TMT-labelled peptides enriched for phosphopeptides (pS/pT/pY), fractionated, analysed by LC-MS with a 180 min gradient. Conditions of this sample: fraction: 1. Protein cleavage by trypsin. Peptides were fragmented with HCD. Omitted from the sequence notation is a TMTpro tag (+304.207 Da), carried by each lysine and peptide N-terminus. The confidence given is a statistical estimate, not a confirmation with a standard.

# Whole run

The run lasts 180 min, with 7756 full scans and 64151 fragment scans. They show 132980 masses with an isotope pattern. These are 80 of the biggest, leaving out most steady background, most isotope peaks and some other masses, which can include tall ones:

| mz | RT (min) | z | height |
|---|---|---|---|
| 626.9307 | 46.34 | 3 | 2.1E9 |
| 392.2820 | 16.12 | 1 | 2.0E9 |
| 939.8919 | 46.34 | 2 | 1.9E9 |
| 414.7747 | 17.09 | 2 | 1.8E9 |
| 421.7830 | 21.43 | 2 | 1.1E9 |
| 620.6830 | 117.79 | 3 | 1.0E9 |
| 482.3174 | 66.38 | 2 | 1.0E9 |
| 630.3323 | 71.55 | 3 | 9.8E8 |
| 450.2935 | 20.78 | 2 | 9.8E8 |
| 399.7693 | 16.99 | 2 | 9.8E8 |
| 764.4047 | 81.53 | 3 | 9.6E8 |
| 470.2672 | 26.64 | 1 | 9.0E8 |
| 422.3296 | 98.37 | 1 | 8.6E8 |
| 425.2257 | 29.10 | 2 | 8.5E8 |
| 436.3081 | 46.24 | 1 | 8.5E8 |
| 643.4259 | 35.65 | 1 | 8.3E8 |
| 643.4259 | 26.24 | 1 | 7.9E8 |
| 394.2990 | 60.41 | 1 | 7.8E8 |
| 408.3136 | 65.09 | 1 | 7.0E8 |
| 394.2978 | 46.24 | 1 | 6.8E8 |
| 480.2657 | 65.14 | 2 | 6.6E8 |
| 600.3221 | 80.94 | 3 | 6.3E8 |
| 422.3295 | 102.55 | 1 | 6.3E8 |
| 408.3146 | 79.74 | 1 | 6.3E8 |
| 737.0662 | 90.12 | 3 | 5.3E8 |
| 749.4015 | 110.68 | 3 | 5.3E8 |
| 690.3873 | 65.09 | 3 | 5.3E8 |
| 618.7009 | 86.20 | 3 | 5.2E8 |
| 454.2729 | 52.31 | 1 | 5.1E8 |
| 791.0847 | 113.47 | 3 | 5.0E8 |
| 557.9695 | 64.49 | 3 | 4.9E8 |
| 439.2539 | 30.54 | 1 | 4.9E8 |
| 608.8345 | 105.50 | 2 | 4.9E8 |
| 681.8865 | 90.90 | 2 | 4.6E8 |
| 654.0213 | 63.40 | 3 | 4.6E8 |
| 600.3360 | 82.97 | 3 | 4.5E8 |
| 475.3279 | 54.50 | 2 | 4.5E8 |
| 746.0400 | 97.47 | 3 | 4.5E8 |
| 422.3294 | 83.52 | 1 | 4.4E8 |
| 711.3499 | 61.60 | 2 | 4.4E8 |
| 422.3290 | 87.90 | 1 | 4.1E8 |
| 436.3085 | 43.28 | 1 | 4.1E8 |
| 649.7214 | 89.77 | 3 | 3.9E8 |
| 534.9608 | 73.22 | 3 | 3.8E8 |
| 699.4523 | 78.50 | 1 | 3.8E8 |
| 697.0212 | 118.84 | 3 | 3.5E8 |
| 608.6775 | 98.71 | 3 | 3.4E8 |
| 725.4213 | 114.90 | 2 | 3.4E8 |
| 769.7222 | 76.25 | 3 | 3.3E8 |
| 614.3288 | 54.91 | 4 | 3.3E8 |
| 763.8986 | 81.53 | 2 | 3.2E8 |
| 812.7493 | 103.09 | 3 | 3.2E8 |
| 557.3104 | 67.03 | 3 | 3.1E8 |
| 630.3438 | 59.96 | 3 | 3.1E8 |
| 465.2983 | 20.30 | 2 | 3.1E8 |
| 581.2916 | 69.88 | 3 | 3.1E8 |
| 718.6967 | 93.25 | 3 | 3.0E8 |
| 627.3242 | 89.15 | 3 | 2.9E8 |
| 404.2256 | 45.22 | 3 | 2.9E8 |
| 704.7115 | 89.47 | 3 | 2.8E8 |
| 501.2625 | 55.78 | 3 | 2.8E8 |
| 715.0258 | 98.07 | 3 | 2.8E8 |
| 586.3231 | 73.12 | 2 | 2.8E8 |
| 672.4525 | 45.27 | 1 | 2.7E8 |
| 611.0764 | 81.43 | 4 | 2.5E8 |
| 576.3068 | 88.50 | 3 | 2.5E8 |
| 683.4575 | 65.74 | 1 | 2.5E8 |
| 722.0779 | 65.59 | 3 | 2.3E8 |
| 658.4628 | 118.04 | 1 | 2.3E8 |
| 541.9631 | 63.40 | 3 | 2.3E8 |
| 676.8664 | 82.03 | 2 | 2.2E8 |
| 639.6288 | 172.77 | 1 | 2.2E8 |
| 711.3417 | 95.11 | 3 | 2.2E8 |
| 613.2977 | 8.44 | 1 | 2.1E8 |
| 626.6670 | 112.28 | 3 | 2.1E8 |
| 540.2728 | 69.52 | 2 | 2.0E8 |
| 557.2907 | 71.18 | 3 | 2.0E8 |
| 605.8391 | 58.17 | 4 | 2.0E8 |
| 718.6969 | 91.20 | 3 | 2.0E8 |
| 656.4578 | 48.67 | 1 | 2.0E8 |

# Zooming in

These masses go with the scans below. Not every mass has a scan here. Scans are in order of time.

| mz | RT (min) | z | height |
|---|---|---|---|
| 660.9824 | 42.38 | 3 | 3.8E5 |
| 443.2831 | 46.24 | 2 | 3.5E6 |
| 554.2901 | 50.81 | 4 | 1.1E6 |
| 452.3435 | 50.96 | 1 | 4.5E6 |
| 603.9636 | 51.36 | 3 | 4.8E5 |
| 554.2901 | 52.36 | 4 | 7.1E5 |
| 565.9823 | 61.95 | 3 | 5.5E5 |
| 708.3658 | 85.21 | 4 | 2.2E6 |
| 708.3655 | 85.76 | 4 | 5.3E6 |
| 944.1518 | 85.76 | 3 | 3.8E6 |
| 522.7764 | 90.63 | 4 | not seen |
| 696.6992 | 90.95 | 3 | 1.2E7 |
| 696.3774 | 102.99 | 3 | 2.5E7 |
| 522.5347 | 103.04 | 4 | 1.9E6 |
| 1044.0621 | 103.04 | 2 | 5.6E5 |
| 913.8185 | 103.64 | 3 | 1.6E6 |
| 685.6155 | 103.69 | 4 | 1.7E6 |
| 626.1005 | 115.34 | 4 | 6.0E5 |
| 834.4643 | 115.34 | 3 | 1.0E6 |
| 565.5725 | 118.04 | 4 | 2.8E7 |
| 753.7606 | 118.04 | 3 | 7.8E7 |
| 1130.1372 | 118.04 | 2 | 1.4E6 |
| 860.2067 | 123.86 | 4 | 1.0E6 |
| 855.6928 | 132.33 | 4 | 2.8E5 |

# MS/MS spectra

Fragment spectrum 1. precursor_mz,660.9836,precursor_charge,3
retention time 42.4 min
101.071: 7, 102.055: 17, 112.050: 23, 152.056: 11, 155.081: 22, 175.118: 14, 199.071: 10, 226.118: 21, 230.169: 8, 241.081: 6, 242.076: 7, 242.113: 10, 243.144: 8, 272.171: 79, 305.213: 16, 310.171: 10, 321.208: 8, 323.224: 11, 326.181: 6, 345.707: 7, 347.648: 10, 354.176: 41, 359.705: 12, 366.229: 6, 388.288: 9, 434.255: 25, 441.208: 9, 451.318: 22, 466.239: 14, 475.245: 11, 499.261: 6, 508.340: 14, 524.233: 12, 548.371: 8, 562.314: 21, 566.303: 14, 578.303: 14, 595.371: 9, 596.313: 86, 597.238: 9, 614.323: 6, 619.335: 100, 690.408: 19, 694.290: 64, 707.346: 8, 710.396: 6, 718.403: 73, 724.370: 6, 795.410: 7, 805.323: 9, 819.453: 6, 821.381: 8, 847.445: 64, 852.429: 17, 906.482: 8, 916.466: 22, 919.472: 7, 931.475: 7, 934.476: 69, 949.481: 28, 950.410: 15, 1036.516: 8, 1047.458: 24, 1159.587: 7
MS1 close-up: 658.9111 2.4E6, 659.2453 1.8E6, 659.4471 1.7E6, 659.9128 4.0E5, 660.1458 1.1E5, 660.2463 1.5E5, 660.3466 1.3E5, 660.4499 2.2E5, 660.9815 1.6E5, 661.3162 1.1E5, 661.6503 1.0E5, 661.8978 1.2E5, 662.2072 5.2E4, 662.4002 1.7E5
Sequence: EQGVESPGAQPASS[Phospho]PR
Reliability: high
Not ruled out: EQGVESPGAQPAS[Phospho]SPR [very low]
Assignments, assuming the first:
immonium Q 101.071
immonium E 102.055
int(PG) 155.081
y1 175.118
int(QP) 226.118
int(SPG) 242.113
y2 272.171
tag ion 305.213
y6^2+ 347.648
int(PGAQ) 354.176
b1 434.255
y10-98^2+ 475.245
y5-98 499.261
y10^2+ 524.233
b2 562.314
y6-98 596.313
y5 597.238
b3 619.335
a4 690.408
y6 694.290
b4 718.403
y7-98 724.370
y8-98 795.410
y7-17 805.323
a5 819.453
b5 847.445
y9-98 852.429
a6 906.482
b6-18 916.466
b6 934.476
y10-98 949.481
y9 950.410
y11-98 1036.516
y10 1047.458
b9 1159.587

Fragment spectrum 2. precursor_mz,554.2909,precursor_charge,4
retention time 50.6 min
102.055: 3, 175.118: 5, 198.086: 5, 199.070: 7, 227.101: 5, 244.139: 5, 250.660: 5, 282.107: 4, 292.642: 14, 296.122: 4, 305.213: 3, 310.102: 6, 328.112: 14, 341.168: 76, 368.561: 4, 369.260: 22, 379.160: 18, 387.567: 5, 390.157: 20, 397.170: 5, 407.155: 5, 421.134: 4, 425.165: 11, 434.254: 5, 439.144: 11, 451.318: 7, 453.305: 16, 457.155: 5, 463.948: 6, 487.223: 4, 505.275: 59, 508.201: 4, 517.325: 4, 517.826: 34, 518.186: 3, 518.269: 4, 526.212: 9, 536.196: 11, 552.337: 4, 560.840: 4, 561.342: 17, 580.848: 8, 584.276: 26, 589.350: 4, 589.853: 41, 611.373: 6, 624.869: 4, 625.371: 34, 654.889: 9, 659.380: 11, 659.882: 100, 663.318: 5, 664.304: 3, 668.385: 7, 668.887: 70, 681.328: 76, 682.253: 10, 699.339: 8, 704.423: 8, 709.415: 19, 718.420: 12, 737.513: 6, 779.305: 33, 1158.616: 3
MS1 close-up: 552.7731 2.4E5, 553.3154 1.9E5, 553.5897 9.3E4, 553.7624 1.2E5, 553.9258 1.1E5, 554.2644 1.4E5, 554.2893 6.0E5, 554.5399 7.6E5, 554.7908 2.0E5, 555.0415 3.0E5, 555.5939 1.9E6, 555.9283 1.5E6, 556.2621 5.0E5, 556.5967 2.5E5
Sequence: KPAESGASVPPQDS[Phospho]R
Reliability: very high
Not ruled out: n/a
Assignments:
immonium E 102.055
y1 175.118
y2-98 244.139
y5-98^2+ 292.642
tag ion 305.213
y6-98^2+ 341.168
b1^2+ 369.260
y6^2+ 390.157
b3^2+ 453.305
y4-98 487.223
b4^2+ 517.826
b5-18^2+ 552.337
b5^2+ 561.342
b6-18^2+ 580.848
y5-98 584.276
b6^2+ 589.853
b7^2+ 625.371
b8-18^2+ 659.882
b8^2+ 668.887
y6-98 681.328
y5 682.253
b9-18^2+ 709.415
b9^2+ 718.420
b1 737.513
y6 779.305

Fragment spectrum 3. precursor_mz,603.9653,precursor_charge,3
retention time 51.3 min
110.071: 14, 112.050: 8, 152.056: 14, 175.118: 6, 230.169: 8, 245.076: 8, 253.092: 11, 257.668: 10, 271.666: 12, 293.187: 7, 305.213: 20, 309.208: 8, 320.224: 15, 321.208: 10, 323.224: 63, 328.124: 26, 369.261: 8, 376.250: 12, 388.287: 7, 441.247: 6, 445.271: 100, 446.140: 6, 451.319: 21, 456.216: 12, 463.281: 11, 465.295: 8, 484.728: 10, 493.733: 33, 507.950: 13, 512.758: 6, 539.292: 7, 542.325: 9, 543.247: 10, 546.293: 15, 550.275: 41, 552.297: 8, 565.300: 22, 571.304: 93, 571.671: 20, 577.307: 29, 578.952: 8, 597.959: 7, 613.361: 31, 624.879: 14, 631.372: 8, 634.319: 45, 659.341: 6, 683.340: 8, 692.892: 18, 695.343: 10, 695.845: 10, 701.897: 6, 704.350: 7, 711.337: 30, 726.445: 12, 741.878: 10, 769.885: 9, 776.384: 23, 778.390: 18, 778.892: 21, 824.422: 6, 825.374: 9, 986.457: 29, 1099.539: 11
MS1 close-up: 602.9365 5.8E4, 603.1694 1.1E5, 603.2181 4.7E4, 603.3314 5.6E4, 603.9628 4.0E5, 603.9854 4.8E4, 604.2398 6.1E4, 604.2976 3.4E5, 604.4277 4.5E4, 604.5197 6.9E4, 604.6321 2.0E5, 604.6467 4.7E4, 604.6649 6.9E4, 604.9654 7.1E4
Sequence: none found

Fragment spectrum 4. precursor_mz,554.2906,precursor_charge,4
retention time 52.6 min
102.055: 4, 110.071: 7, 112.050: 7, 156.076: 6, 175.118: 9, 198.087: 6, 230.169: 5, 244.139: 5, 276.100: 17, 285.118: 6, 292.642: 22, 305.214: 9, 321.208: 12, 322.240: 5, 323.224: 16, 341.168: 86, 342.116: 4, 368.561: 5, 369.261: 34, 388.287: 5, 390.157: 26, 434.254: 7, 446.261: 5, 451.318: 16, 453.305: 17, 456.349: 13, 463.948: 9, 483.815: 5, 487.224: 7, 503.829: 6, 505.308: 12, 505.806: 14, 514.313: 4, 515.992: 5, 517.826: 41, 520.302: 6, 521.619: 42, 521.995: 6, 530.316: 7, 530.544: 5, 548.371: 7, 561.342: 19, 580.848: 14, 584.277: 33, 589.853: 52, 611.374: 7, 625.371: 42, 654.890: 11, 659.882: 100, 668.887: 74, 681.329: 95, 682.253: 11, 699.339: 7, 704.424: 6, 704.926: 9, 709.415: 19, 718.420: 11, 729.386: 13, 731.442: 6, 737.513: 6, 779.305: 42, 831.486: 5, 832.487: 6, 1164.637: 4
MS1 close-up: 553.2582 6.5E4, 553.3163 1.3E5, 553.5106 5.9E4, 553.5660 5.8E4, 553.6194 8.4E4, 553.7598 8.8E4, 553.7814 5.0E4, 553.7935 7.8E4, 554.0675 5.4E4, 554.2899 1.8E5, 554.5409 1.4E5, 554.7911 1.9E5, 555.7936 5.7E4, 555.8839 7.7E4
Same precursor as scan 2, but 2 min later. The peaks in common include scan 2's b6^2+, b7^2+, b8^2+, b9^2+, y1, y5, y6 and y6^2+.
Sequence: KPAESGASVPPQDS[Phospho]R
Reliability: very high
Not ruled out: n/a
Assignments:
immonium E 102.055
y1 175.118
y2-98 244.139
y5-98^2+ 292.642
tag ion 305.214
y6-98^2+ 341.168
y2 342.116
b1^2+ 369.261
y6^2+ 390.157
b3^2+ 453.305
y4-98 487.224
b4^2+ 517.826
b5^2+ 561.342
b6-18^2+ 580.848
y5-98 584.277
b6^2+ 589.853
b7^2+ 625.371
b8-18^2+ 659.882
b8^2+ 668.887
y6-98 681.329
y5 682.253
b9-18^2+ 709.415
b9^2+ 718.420
b1 737.513
y6 779.305

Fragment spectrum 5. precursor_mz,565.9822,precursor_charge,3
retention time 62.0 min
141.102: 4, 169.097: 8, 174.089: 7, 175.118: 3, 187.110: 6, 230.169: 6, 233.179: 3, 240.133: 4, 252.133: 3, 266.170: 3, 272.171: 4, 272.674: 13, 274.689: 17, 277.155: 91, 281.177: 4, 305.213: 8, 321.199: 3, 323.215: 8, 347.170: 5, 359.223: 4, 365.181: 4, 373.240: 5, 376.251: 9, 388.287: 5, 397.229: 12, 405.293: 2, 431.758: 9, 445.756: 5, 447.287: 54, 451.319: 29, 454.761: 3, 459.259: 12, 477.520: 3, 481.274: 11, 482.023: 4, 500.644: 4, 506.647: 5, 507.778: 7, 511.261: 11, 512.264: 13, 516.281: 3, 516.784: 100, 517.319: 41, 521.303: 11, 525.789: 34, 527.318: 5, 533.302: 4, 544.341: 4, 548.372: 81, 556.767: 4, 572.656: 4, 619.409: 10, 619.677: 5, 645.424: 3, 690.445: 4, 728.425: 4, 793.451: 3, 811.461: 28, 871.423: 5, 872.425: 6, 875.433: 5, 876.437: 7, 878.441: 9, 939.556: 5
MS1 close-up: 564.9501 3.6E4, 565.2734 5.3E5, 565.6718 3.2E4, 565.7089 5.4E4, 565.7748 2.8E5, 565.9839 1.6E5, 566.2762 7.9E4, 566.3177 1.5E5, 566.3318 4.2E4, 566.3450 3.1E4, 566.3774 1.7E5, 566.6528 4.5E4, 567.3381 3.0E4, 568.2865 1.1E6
Sequence: AAPPST[Phospho]PAAPK
Reliability: very high
Not ruled out: n/a
Assignments:
int(PAA) 240.133
y2^2+ 274.689
tag ion 305.213
b1 376.251
b2 447.287
y1 451.319
b3 544.341
y2 548.372
y3 619.409
y4 690.445
b5 728.425
b6-98 811.461

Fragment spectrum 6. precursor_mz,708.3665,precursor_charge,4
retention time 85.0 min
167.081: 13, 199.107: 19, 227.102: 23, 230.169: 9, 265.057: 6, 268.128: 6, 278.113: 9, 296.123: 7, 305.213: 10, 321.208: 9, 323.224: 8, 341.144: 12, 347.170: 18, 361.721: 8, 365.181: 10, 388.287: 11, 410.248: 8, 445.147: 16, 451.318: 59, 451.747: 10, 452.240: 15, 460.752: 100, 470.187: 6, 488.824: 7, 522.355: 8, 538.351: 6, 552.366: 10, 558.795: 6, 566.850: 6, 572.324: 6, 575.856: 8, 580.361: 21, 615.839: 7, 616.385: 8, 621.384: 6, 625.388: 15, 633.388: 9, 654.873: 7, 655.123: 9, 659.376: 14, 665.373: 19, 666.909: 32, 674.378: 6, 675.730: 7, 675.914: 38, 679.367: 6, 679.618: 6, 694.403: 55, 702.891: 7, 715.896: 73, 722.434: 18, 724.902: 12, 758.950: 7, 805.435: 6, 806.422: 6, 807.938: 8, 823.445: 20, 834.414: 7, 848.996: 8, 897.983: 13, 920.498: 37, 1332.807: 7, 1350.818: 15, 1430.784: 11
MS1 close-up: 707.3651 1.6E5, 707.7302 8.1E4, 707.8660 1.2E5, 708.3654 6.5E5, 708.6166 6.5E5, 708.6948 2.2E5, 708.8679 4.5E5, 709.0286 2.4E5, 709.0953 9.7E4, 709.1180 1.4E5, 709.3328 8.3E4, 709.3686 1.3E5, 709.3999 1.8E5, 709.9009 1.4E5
Sequence: KGS[Phospho]LSSVTPS[Phospho]PTPENEK
Reliability: moderate
Not ruled out: KGSLS[Phospho]SVTPS[Phospho]PTPENEK [very low]; KGSLSS[Phospho]VTPS[Phospho]PTPENEK [very low]
Assignments, assuming the first:
int(TP) 199.107
int(PE) 227.102
int(PS[Phospho]) 265.057
tag ion 305.213
int(PEN) 341.144
y1 451.318
y5-18^2+ 451.747
y5-17^2+ 452.240
y5^2+ 460.752
int(PENE) 470.187
b4-98^2+ 488.824
b5-18^2+ 572.324
b6-98^2+ 575.856
y2 580.361
b6-18^2+ 615.839
b7-98^2+ 625.388
b7-18^2+ 665.373
b7^2+ 674.378
b8-98^2+ 675.914
y3 694.403
b8-18^2+ 715.896
b8^2+ 724.902
y4-18 805.435
y4-17 806.422
b10-98^2+ 807.938
y4 823.445
y5 920.498
b8-98 1350.818
b8-18 1430.784

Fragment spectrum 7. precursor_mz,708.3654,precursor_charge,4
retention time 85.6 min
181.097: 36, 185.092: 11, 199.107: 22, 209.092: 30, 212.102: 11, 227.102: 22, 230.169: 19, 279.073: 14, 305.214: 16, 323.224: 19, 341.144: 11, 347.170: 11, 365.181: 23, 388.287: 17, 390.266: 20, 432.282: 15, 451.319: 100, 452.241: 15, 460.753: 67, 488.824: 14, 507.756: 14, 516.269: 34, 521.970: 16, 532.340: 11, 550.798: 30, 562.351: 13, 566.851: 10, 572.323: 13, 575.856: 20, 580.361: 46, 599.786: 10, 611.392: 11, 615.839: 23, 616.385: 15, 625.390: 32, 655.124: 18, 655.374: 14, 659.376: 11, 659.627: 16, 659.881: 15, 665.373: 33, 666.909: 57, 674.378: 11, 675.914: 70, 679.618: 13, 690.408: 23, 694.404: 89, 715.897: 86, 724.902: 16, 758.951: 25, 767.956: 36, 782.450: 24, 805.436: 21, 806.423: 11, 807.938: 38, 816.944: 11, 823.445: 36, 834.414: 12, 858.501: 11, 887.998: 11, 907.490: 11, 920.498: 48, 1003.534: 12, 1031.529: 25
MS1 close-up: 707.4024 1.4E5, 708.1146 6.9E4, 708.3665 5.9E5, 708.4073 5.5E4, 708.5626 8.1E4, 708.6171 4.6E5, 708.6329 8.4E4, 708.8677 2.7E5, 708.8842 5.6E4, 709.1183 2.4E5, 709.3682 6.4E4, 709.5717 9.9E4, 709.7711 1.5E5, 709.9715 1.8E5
Sequence: KGS[Phospho]LSSVTPSPT[Phospho]PENEK
Reliability: high
Not ruled out: n/a
Assignments:
int(TP-18) 181.097
int(PS) 185.092
int(TP) 199.107
int(PE-18) 209.092
int(PE) 227.102
int(PT[Phospho]) 279.073
tag ion 305.214
int(PEN) 341.144
b3-98^2+ 432.282
y1 451.319
y5-17^2+ 452.241
y5^2+ 460.753
b4-98^2+ 488.824
b5-98^2+ 532.340
y7-98^2+ 550.798
y2-18 562.351
b5-18^2+ 572.323
b6-98^2+ 575.856
y2 580.361
y7^2+ 599.786
b6-18^2+ 615.839
b7-98^2+ 625.390
b7-18^2+ 665.373
b7^2+ 674.378
b8-98^2+ 675.914
y3 694.404
b8-18^2+ 715.897
b8^2+ 724.902
b10-98^2+ 767.956
y4-18 805.436
y4-17 806.423
b10-18^2+ 807.938
b10^2+ 816.944
y4 823.445
y5 920.498
y6-98 1003.534

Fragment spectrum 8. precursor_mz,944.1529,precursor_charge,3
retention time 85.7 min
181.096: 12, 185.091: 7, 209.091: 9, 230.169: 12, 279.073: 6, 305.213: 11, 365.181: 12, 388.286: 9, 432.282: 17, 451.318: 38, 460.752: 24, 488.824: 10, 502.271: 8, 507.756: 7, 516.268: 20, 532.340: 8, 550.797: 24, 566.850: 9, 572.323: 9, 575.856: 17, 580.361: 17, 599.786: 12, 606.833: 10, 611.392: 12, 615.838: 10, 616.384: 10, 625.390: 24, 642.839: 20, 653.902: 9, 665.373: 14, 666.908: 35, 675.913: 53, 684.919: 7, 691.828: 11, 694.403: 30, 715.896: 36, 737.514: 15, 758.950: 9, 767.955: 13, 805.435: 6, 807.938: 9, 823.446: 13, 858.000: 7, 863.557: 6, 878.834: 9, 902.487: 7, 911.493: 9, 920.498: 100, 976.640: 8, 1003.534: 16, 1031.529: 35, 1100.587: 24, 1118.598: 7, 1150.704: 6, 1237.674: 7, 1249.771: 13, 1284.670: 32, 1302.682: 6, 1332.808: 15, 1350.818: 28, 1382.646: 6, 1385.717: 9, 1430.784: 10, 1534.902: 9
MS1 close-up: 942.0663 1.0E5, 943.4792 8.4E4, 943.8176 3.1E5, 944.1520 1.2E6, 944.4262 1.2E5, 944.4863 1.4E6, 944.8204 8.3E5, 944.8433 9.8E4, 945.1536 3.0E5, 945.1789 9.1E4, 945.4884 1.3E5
Same neutral mass as scan 7, at another charge and at about the same time. The peaks in common include scan 7's y1, y2, y3, y4, y5, y5^2+ and y7^2+.
Sequence: KGS[Phospho]LSSVTPSPT[Phospho]PENEK
Reliability: very high
Not ruled out: n/a
Assignments:
int(PS) 185.091
int(PT[Phospho]) 279.073
tag ion 305.213
b3-98^2+ 432.282
y1 451.318
y5^2+ 460.752
b4-98^2+ 488.824
y6-98^2+ 502.271
b5-98^2+ 532.340
y7-98^2+ 550.797
b5-18^2+ 572.323
b6-98^2+ 575.856
y2 580.361
y7^2+ 599.786
b6-18^2+ 615.838
b7-98^2+ 625.390
y9-98^2+ 642.839
b7-18^2+ 665.373
b8-98^2+ 675.913
y9^2+ 691.828
y3 694.403
b8-18^2+ 715.896
b1 737.514
b10-98^2+ 767.955
y4-18 805.435
b10-18^2+ 807.938
y4 823.446
b3-98 863.557
y5-18 902.487
precursor-98^3+ 911.493
y5 920.498
b4-98 976.640
y6-98 1003.534
y7-98 1100.587
b6-98 1150.704
b7-98 1249.771
y9-98 1284.670
b8-98 1350.818
y9 1382.646
y10-98 1385.717
b8-18 1430.784
b10-98 1534.902

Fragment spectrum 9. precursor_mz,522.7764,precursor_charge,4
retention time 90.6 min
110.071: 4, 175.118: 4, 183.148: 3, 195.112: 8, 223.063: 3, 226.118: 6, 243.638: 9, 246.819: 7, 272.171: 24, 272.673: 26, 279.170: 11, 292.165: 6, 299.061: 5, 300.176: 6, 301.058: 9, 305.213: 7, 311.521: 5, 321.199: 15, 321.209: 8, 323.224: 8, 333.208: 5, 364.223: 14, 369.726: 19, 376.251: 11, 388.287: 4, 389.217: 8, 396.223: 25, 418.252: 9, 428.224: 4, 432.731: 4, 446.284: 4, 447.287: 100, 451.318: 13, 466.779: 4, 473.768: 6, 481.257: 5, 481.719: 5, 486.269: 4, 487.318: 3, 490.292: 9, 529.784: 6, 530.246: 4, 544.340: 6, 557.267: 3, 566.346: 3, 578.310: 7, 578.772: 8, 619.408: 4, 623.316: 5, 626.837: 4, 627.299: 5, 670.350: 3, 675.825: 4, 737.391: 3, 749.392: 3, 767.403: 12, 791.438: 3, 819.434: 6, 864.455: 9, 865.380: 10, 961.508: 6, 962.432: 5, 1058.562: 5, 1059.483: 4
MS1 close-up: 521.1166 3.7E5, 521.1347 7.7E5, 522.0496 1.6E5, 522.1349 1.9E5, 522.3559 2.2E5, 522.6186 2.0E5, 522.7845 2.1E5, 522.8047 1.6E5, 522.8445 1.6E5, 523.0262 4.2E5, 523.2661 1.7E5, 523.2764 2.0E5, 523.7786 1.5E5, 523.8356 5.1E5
Sequence: AAPPPPPPPPPLESS[Phospho]PR
Reliability: moderate
Not ruled out: AAPPPPPPPPPLES[Phospho]SPR [very low]
Assignments, assuming the first:
y1 175.118
int(PP) 195.112
y2 272.171
int(PPP) 292.165
tag ion 305.213
b1 376.251
int(PPPP) 389.217
y4-98 428.224
y8-98^2+ 432.731
b2 447.287
y9-98^2+ 481.257
y8^2+ 481.719
int(PPPPP) 486.269
y10-98^2+ 529.784
y9^2+ 530.246
b3 544.340
y5-98 557.267
y11-98^2+ 578.310
y10^2+ 578.772
y12-98^2+ 626.837
y11^2+ 627.299
y6-98 670.350
y12^2+ 675.825
y7-98 767.403
y8-98 864.455
y7 865.380
y9-98 961.508
y8 962.432
y10-98 1058.562
y9 1059.483

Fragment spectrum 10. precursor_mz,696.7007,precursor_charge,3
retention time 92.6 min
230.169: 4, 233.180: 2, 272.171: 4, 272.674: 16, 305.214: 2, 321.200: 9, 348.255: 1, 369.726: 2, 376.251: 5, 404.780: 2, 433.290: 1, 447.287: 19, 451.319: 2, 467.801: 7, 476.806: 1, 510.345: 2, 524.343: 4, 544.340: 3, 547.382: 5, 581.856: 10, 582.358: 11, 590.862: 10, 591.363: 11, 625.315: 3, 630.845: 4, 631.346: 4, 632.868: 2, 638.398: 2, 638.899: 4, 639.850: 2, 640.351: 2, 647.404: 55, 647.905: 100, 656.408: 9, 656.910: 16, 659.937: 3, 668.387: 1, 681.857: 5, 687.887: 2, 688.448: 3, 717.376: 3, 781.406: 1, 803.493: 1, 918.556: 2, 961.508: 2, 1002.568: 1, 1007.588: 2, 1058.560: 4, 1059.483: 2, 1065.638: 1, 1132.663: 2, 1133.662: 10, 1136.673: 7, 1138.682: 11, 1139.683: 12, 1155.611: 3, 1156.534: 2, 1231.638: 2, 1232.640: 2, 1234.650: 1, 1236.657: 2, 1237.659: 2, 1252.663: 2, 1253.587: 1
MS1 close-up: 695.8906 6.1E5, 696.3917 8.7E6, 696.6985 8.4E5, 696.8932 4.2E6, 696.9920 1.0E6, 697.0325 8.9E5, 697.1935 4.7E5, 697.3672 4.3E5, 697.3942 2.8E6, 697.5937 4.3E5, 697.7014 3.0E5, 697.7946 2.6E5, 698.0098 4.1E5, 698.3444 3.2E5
Sequence: AAPPPPPPPPPLESS[Phospho]PR
Reliability: moderate
Not ruled out: AAPPPPPPPPPLES[Phospho]SPR [very low]
Assignments, assuming the first:
y2 272.171
tag ion 305.214
a1 348.255
b1 376.251
b2 447.287
b3 544.340
y9-98 961.508
y10-98 1058.560
y9 1059.483
y11-98 1155.611
y10 1156.534
y12-98 1252.663
y11 1253.587

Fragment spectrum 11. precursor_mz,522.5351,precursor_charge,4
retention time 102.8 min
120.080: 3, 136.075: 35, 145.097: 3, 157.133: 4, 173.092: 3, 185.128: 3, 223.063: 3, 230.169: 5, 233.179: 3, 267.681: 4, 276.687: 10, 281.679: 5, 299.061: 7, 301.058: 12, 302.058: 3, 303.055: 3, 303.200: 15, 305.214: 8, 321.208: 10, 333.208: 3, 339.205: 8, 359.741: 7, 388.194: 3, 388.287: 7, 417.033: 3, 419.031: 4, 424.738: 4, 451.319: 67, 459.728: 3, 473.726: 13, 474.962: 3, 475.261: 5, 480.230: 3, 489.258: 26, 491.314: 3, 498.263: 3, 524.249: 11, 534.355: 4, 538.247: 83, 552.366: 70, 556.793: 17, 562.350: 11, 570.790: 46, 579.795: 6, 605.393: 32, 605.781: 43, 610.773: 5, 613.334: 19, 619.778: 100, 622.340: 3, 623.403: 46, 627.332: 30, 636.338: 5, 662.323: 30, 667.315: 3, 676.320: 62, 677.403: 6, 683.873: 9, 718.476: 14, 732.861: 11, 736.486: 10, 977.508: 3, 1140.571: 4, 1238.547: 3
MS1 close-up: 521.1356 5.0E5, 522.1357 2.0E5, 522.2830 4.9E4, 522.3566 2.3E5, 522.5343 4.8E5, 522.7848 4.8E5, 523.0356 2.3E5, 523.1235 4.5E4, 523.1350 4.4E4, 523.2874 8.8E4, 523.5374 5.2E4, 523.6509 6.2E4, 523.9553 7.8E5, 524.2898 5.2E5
Sequence: RFS[Phospho]GNEYILATK
Reliability: very high
Not ruled out: n/a
Assignments:
immonium F 120.080
immonium Y 136.075
int(AT-28) 145.097
int(LA-28) 157.133
int(AT) 173.092
int(LA) 185.128
y2-18^2+ 267.681
y2^2+ 276.687
y3-18^2+ 303.200
tag ion 305.214
b3-98^2+ 339.205
y4-18^2+ 359.741
b3^2+ 388.194
b5-98^2+ 424.738
y1 451.319
b5^2+ 473.726
b6-98^2+ 489.258
y2-18 534.355
b6^2+ 538.247
y2 552.366
b7-98^2+ 570.790
y3-18 605.393
b7-18^2+ 610.773
b7^2+ 619.778
y3 623.403
b8-98^2+ 627.332
b8-18^2+ 667.315
b8^2+ 676.320
b3-98 677.403
b9-98^2+ 683.873
y4-18 718.476
b9^2+ 732.861
y4 736.486
b6-98 977.508
b7-98 1140.571
b7 1238.547

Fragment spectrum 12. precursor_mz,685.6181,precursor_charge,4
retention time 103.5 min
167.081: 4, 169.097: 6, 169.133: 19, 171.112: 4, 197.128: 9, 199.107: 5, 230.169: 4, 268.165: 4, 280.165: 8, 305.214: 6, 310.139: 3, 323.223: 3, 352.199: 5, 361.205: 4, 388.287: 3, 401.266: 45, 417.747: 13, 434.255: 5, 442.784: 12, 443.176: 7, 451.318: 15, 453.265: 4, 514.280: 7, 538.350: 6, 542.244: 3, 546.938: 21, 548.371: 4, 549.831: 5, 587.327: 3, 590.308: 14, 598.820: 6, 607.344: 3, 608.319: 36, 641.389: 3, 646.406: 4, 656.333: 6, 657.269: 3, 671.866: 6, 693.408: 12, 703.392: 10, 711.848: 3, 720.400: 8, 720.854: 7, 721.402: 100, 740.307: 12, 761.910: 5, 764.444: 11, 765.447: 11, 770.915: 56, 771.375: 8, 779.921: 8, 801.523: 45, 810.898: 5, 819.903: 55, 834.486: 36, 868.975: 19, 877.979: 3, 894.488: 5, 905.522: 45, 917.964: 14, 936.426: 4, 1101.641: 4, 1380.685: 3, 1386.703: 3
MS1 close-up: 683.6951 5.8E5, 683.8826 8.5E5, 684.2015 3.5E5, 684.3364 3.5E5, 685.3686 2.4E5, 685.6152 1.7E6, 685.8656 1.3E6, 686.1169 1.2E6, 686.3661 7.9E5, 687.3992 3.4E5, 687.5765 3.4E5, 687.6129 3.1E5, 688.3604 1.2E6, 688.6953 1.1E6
Sequence: ESSIIAPVPTEDVDT[Phospho]PPRK
Reliability: very high
Not ruled out: n/a
Assignments:
int(AP) 169.097
int(PV-28) 169.133
int(PT-28) 171.112
int(PV) 197.128
int(PT) 199.107
int(APV) 268.165
tag ion 305.214
y4^2+ 401.266
b1 434.255
y5-98^2+ 442.784
int(PTED) 443.176
y1 451.318
int(PTEDV) 542.244
y11^3+ 546.938
y7-98^2+ 549.831
b3-18 590.308
y7^2+ 598.820
y8-98^2+ 607.344
b3 608.319
y8^2+ 656.333
int(PTEDVD) 657.269
y9-98^2+ 671.866
a4 693.408
b4-18 703.392
y9-18^2+ 711.848
y9^2+ 720.854
b4 721.402
y11-98^2+ 770.915
y10^2+ 771.375
y4 801.523
y11-18^2+ 810.898
y11^2+ 819.903
b5 834.486
y13-98^2+ 868.975
b6 905.522
y13^2+ 917.964
b8 1101.641

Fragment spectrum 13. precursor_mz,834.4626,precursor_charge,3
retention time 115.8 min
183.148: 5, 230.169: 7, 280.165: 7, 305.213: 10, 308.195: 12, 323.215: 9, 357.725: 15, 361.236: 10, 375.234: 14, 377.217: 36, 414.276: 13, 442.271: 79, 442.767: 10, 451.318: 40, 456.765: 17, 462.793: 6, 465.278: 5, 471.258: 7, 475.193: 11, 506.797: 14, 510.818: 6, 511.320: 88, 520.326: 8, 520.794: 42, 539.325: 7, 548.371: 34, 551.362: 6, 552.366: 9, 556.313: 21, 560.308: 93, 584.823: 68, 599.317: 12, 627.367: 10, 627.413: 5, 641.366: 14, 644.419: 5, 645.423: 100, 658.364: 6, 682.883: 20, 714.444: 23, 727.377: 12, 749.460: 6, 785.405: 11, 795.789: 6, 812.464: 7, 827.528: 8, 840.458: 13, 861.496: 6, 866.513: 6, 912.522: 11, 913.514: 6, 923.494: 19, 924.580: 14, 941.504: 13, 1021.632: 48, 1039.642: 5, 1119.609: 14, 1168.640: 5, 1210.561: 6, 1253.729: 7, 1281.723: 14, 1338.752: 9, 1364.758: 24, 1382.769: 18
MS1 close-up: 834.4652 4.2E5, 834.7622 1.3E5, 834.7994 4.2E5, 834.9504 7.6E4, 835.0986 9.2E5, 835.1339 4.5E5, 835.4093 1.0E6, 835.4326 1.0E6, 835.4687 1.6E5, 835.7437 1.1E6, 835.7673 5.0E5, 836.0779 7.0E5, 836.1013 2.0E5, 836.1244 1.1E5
Sequence: HPPLYQAGLTPPLS[Phospho]PPK
Reliability: very high
Not ruled out: n/a
Assignments:
tag ion 305.213
int(PPL) 308.195
y3^2+ 323.215
y4-98^2+ 357.725
b4^2+ 375.234
a1 414.276
b1 442.271
y1 451.318
b5^2+ 456.765
y6-98^2+ 462.793
int(PPLY) 471.258
int(PPLS[Phospho]) 475.193
y7-98^2+ 511.320
b6^2+ 520.794
b2 539.325
y2 548.371
b7^2+ 556.313
y7^2+ 560.308
b8^2+ 584.823
int(PPLYQ) 599.317
y3-18 627.413
b9^2+ 641.366
y3 645.423
y9-18^2+ 658.364
b10-18^2+ 682.883
y4-98 714.444
b4 749.460
y5-98 827.528
b5 912.522
y6-98 924.580
y7-98 1021.632
y7 1119.609
b8 1168.640
a9 1253.729
b9 1281.723
b10-18 1364.758
b10 1382.769

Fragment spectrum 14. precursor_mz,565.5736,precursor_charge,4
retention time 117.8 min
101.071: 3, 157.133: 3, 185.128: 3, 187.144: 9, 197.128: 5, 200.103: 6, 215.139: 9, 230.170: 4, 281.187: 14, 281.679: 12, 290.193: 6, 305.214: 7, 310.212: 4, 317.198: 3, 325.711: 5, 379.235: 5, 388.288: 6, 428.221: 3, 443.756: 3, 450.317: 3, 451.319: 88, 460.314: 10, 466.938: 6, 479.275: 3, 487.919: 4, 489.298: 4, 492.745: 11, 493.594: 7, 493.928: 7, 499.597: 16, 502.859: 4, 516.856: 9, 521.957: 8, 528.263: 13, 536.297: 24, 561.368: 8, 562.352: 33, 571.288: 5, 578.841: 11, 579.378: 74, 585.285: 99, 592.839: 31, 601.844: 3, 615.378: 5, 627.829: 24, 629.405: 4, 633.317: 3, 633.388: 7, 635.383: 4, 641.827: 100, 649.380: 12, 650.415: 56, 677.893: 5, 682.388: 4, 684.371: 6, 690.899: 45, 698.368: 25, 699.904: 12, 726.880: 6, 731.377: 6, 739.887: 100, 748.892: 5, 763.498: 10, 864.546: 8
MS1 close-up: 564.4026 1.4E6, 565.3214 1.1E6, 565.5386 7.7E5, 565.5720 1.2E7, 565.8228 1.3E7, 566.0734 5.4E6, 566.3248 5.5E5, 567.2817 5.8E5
Sequence: RVS[Phospho]QEANLLTLAQK
Reliability: high
Not ruled out: n/a
Assignments:
immonium Q 101.071
int(LA-28) 157.133
int(LA) 185.128
int(LT-28) 187.144
int(LT-18) 197.128
int(AQ) 200.103
int(LT) 215.139
y2-17^2+ 281.679
y2^2+ 290.193
tag ion 305.214
y3-17^2+ 317.198
y3^2+ 325.711
b4-98^2+ 379.235
b4^2+ 428.221
b5-98^2+ 443.756
y1 451.319
b6-98^2+ 479.275
b5^2+ 492.745
b6^2+ 528.263
b7-98^2+ 536.297
y2-18 561.368
y2-17 562.352
y2 579.378
b7^2+ 585.285
b8-98^2+ 592.839
b3-98 629.405
b8-17^2+ 633.317
y3-17 633.388
b8^2+ 641.827
b9-98^2+ 649.380
y3 650.415
b9^2+ 698.368
b10-98^2+ 699.904
b10-18^2+ 739.887
b10^2+ 748.892
y4 763.498
y5 864.546

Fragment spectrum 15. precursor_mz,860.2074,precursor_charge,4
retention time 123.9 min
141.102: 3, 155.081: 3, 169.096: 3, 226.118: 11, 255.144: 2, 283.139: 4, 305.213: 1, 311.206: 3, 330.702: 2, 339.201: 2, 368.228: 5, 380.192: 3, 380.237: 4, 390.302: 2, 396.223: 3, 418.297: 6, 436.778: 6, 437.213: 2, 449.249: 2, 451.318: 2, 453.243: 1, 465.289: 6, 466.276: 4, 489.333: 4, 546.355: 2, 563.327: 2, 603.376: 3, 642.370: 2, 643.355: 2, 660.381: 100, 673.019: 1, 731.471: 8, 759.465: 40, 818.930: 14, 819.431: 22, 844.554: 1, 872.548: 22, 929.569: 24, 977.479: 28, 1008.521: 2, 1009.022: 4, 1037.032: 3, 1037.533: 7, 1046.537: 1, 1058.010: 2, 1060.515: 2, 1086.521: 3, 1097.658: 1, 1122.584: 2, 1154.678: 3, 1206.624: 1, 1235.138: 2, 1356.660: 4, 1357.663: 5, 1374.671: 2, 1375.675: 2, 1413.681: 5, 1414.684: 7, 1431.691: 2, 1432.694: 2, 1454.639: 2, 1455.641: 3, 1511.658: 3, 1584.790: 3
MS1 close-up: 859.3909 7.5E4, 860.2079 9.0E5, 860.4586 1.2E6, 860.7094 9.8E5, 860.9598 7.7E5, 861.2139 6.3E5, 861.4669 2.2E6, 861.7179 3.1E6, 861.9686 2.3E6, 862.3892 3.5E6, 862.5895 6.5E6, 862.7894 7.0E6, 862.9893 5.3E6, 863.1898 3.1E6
Sequence: LAGGGVLGPAGLGPAQT[Phospho]PPYRPGPPDPPPPPR
Reliability: high
Not ruled out: n/a
Assignments:
int(PA-28) 141.102
int(GP) 155.081
int(PA) 169.096
int(GPA) 226.118
y2-17 255.144
int(GPAG) 283.139
tag ion 305.213
int(LGPA) 339.201
a1 390.302
int(PAGLG) 396.223
b1 418.297
y4-17 449.249
y4 466.276
b2 489.333
b3 546.355
y5 563.327
b4 603.376
y6-17 643.355
y6 660.381
a6 731.471
b6 759.465
y15^2+ 818.930
y15^2+ M+1 819.431
a7 844.554
b7 872.548
b8 929.569
y10-18 1008.521
y20-98^2+ 1037.032
b10 1097.658
b11 1154.678
b23^2+ 1235.138

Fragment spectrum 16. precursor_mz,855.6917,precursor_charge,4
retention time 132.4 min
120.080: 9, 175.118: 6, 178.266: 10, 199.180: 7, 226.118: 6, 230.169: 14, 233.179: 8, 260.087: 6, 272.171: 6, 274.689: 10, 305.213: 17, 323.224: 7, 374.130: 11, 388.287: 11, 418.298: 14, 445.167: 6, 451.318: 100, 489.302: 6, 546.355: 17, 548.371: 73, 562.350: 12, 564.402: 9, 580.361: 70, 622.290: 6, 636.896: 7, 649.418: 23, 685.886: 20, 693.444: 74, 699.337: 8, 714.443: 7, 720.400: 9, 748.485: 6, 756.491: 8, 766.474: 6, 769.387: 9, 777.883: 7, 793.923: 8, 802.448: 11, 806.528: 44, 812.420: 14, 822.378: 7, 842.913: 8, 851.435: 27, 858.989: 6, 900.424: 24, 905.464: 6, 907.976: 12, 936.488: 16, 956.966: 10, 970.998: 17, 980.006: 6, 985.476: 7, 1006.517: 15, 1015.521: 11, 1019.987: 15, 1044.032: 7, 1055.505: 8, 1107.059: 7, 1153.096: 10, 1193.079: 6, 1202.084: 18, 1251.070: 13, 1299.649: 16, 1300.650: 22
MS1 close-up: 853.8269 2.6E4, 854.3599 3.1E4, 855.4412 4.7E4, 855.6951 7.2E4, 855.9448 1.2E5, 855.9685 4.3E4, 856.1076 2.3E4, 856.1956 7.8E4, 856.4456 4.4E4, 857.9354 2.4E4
Sequence: KLNS[Phospho]GS[Phospho]LSEDLGSAGGSGDIILEK
Reliability: high
Not ruled out: KLNSGS[Phospho]LS[Phospho]EDLGSAGGSGDIILEK [very low]
Assignments, assuming the first:
int(SGD) 260.087
tag ion 305.213
y1 451.318
y2-18 562.350
y2 580.361
b7-98^2+ 685.886
y3 693.444
b8-18^2+ 769.387
b9-98^2+ 793.923
y14-17^2+ 802.448
y4 806.528
b9^2+ 842.913
precursor-17^4+ 851.435
b10^2+ 900.424
b11-98^2+ 907.976
b12-98^2+ 936.488
b11^2+ 956.966
b13-98^2+ 980.006
b12^2+ 985.476
b14-98^2+ 1015.521
b13-18^2+ 1019.987
b15-98^2+ 1044.032
b14-18^2+ 1055.505
b19-98^2+ 1202.084
b19^2+ 1251.070

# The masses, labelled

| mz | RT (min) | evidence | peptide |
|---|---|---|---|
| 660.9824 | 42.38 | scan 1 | EQGVESPGAQPASS[Phospho]PR (site uncertain) |
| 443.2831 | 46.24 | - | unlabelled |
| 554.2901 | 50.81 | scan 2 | KPAESGASVPPQDS[Phospho]R |
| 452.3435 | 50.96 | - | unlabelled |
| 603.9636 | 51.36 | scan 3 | unlabelled |
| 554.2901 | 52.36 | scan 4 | KPAESGASVPPQDS[Phospho]R |
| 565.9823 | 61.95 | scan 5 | AAPPST[Phospho]PAAPK |
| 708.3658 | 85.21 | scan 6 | KGS[Phospho]LSSVTPS[Phospho]PTPENEK (site uncertain) |
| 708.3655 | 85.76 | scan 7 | KGS[Phospho]LSSVTPSPT[Phospho]PENEK |
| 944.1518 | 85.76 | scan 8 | KGS[Phospho]LSSVTPSPT[Phospho]PENEK |
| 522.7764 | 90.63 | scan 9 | AAPPPPPPPPPLESS[Phospho]PR (site uncertain) |
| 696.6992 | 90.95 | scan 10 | AAPPPPPPPPPLESS[Phospho]PR (site uncertain) |
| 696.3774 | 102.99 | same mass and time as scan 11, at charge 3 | RFS[Phospho]GNEYILATK |
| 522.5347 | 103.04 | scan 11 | RFS[Phospho]GNEYILATK |
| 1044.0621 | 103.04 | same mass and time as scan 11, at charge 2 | RFS[Phospho]GNEYILATK |
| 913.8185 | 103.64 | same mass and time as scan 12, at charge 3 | ESSIIAPVPTEDVDT[Phospho]PPRK |
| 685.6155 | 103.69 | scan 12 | ESSIIAPVPTEDVDT[Phospho]PPRK |
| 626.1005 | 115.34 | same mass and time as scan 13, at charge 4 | HPPLYQAGLTPPLS[Phospho]PPK |
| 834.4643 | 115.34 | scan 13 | HPPLYQAGLTPPLS[Phospho]PPK |
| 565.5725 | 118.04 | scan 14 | RVS[Phospho]QEANLLTLAQK |
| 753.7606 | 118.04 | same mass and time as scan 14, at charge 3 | RVS[Phospho]QEANLLTLAQK |
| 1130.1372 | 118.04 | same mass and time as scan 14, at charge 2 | RVS[Phospho]QEANLLTLAQK |
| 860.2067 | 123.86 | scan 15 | LAGGGVLGPAGLGPAQT[Phospho]PPYRPGPPDPPPPPR |
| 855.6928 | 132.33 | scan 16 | KLNS[Phospho]GS[Phospho]LSEDLGSAGGSGDIILEK (site uncertain) |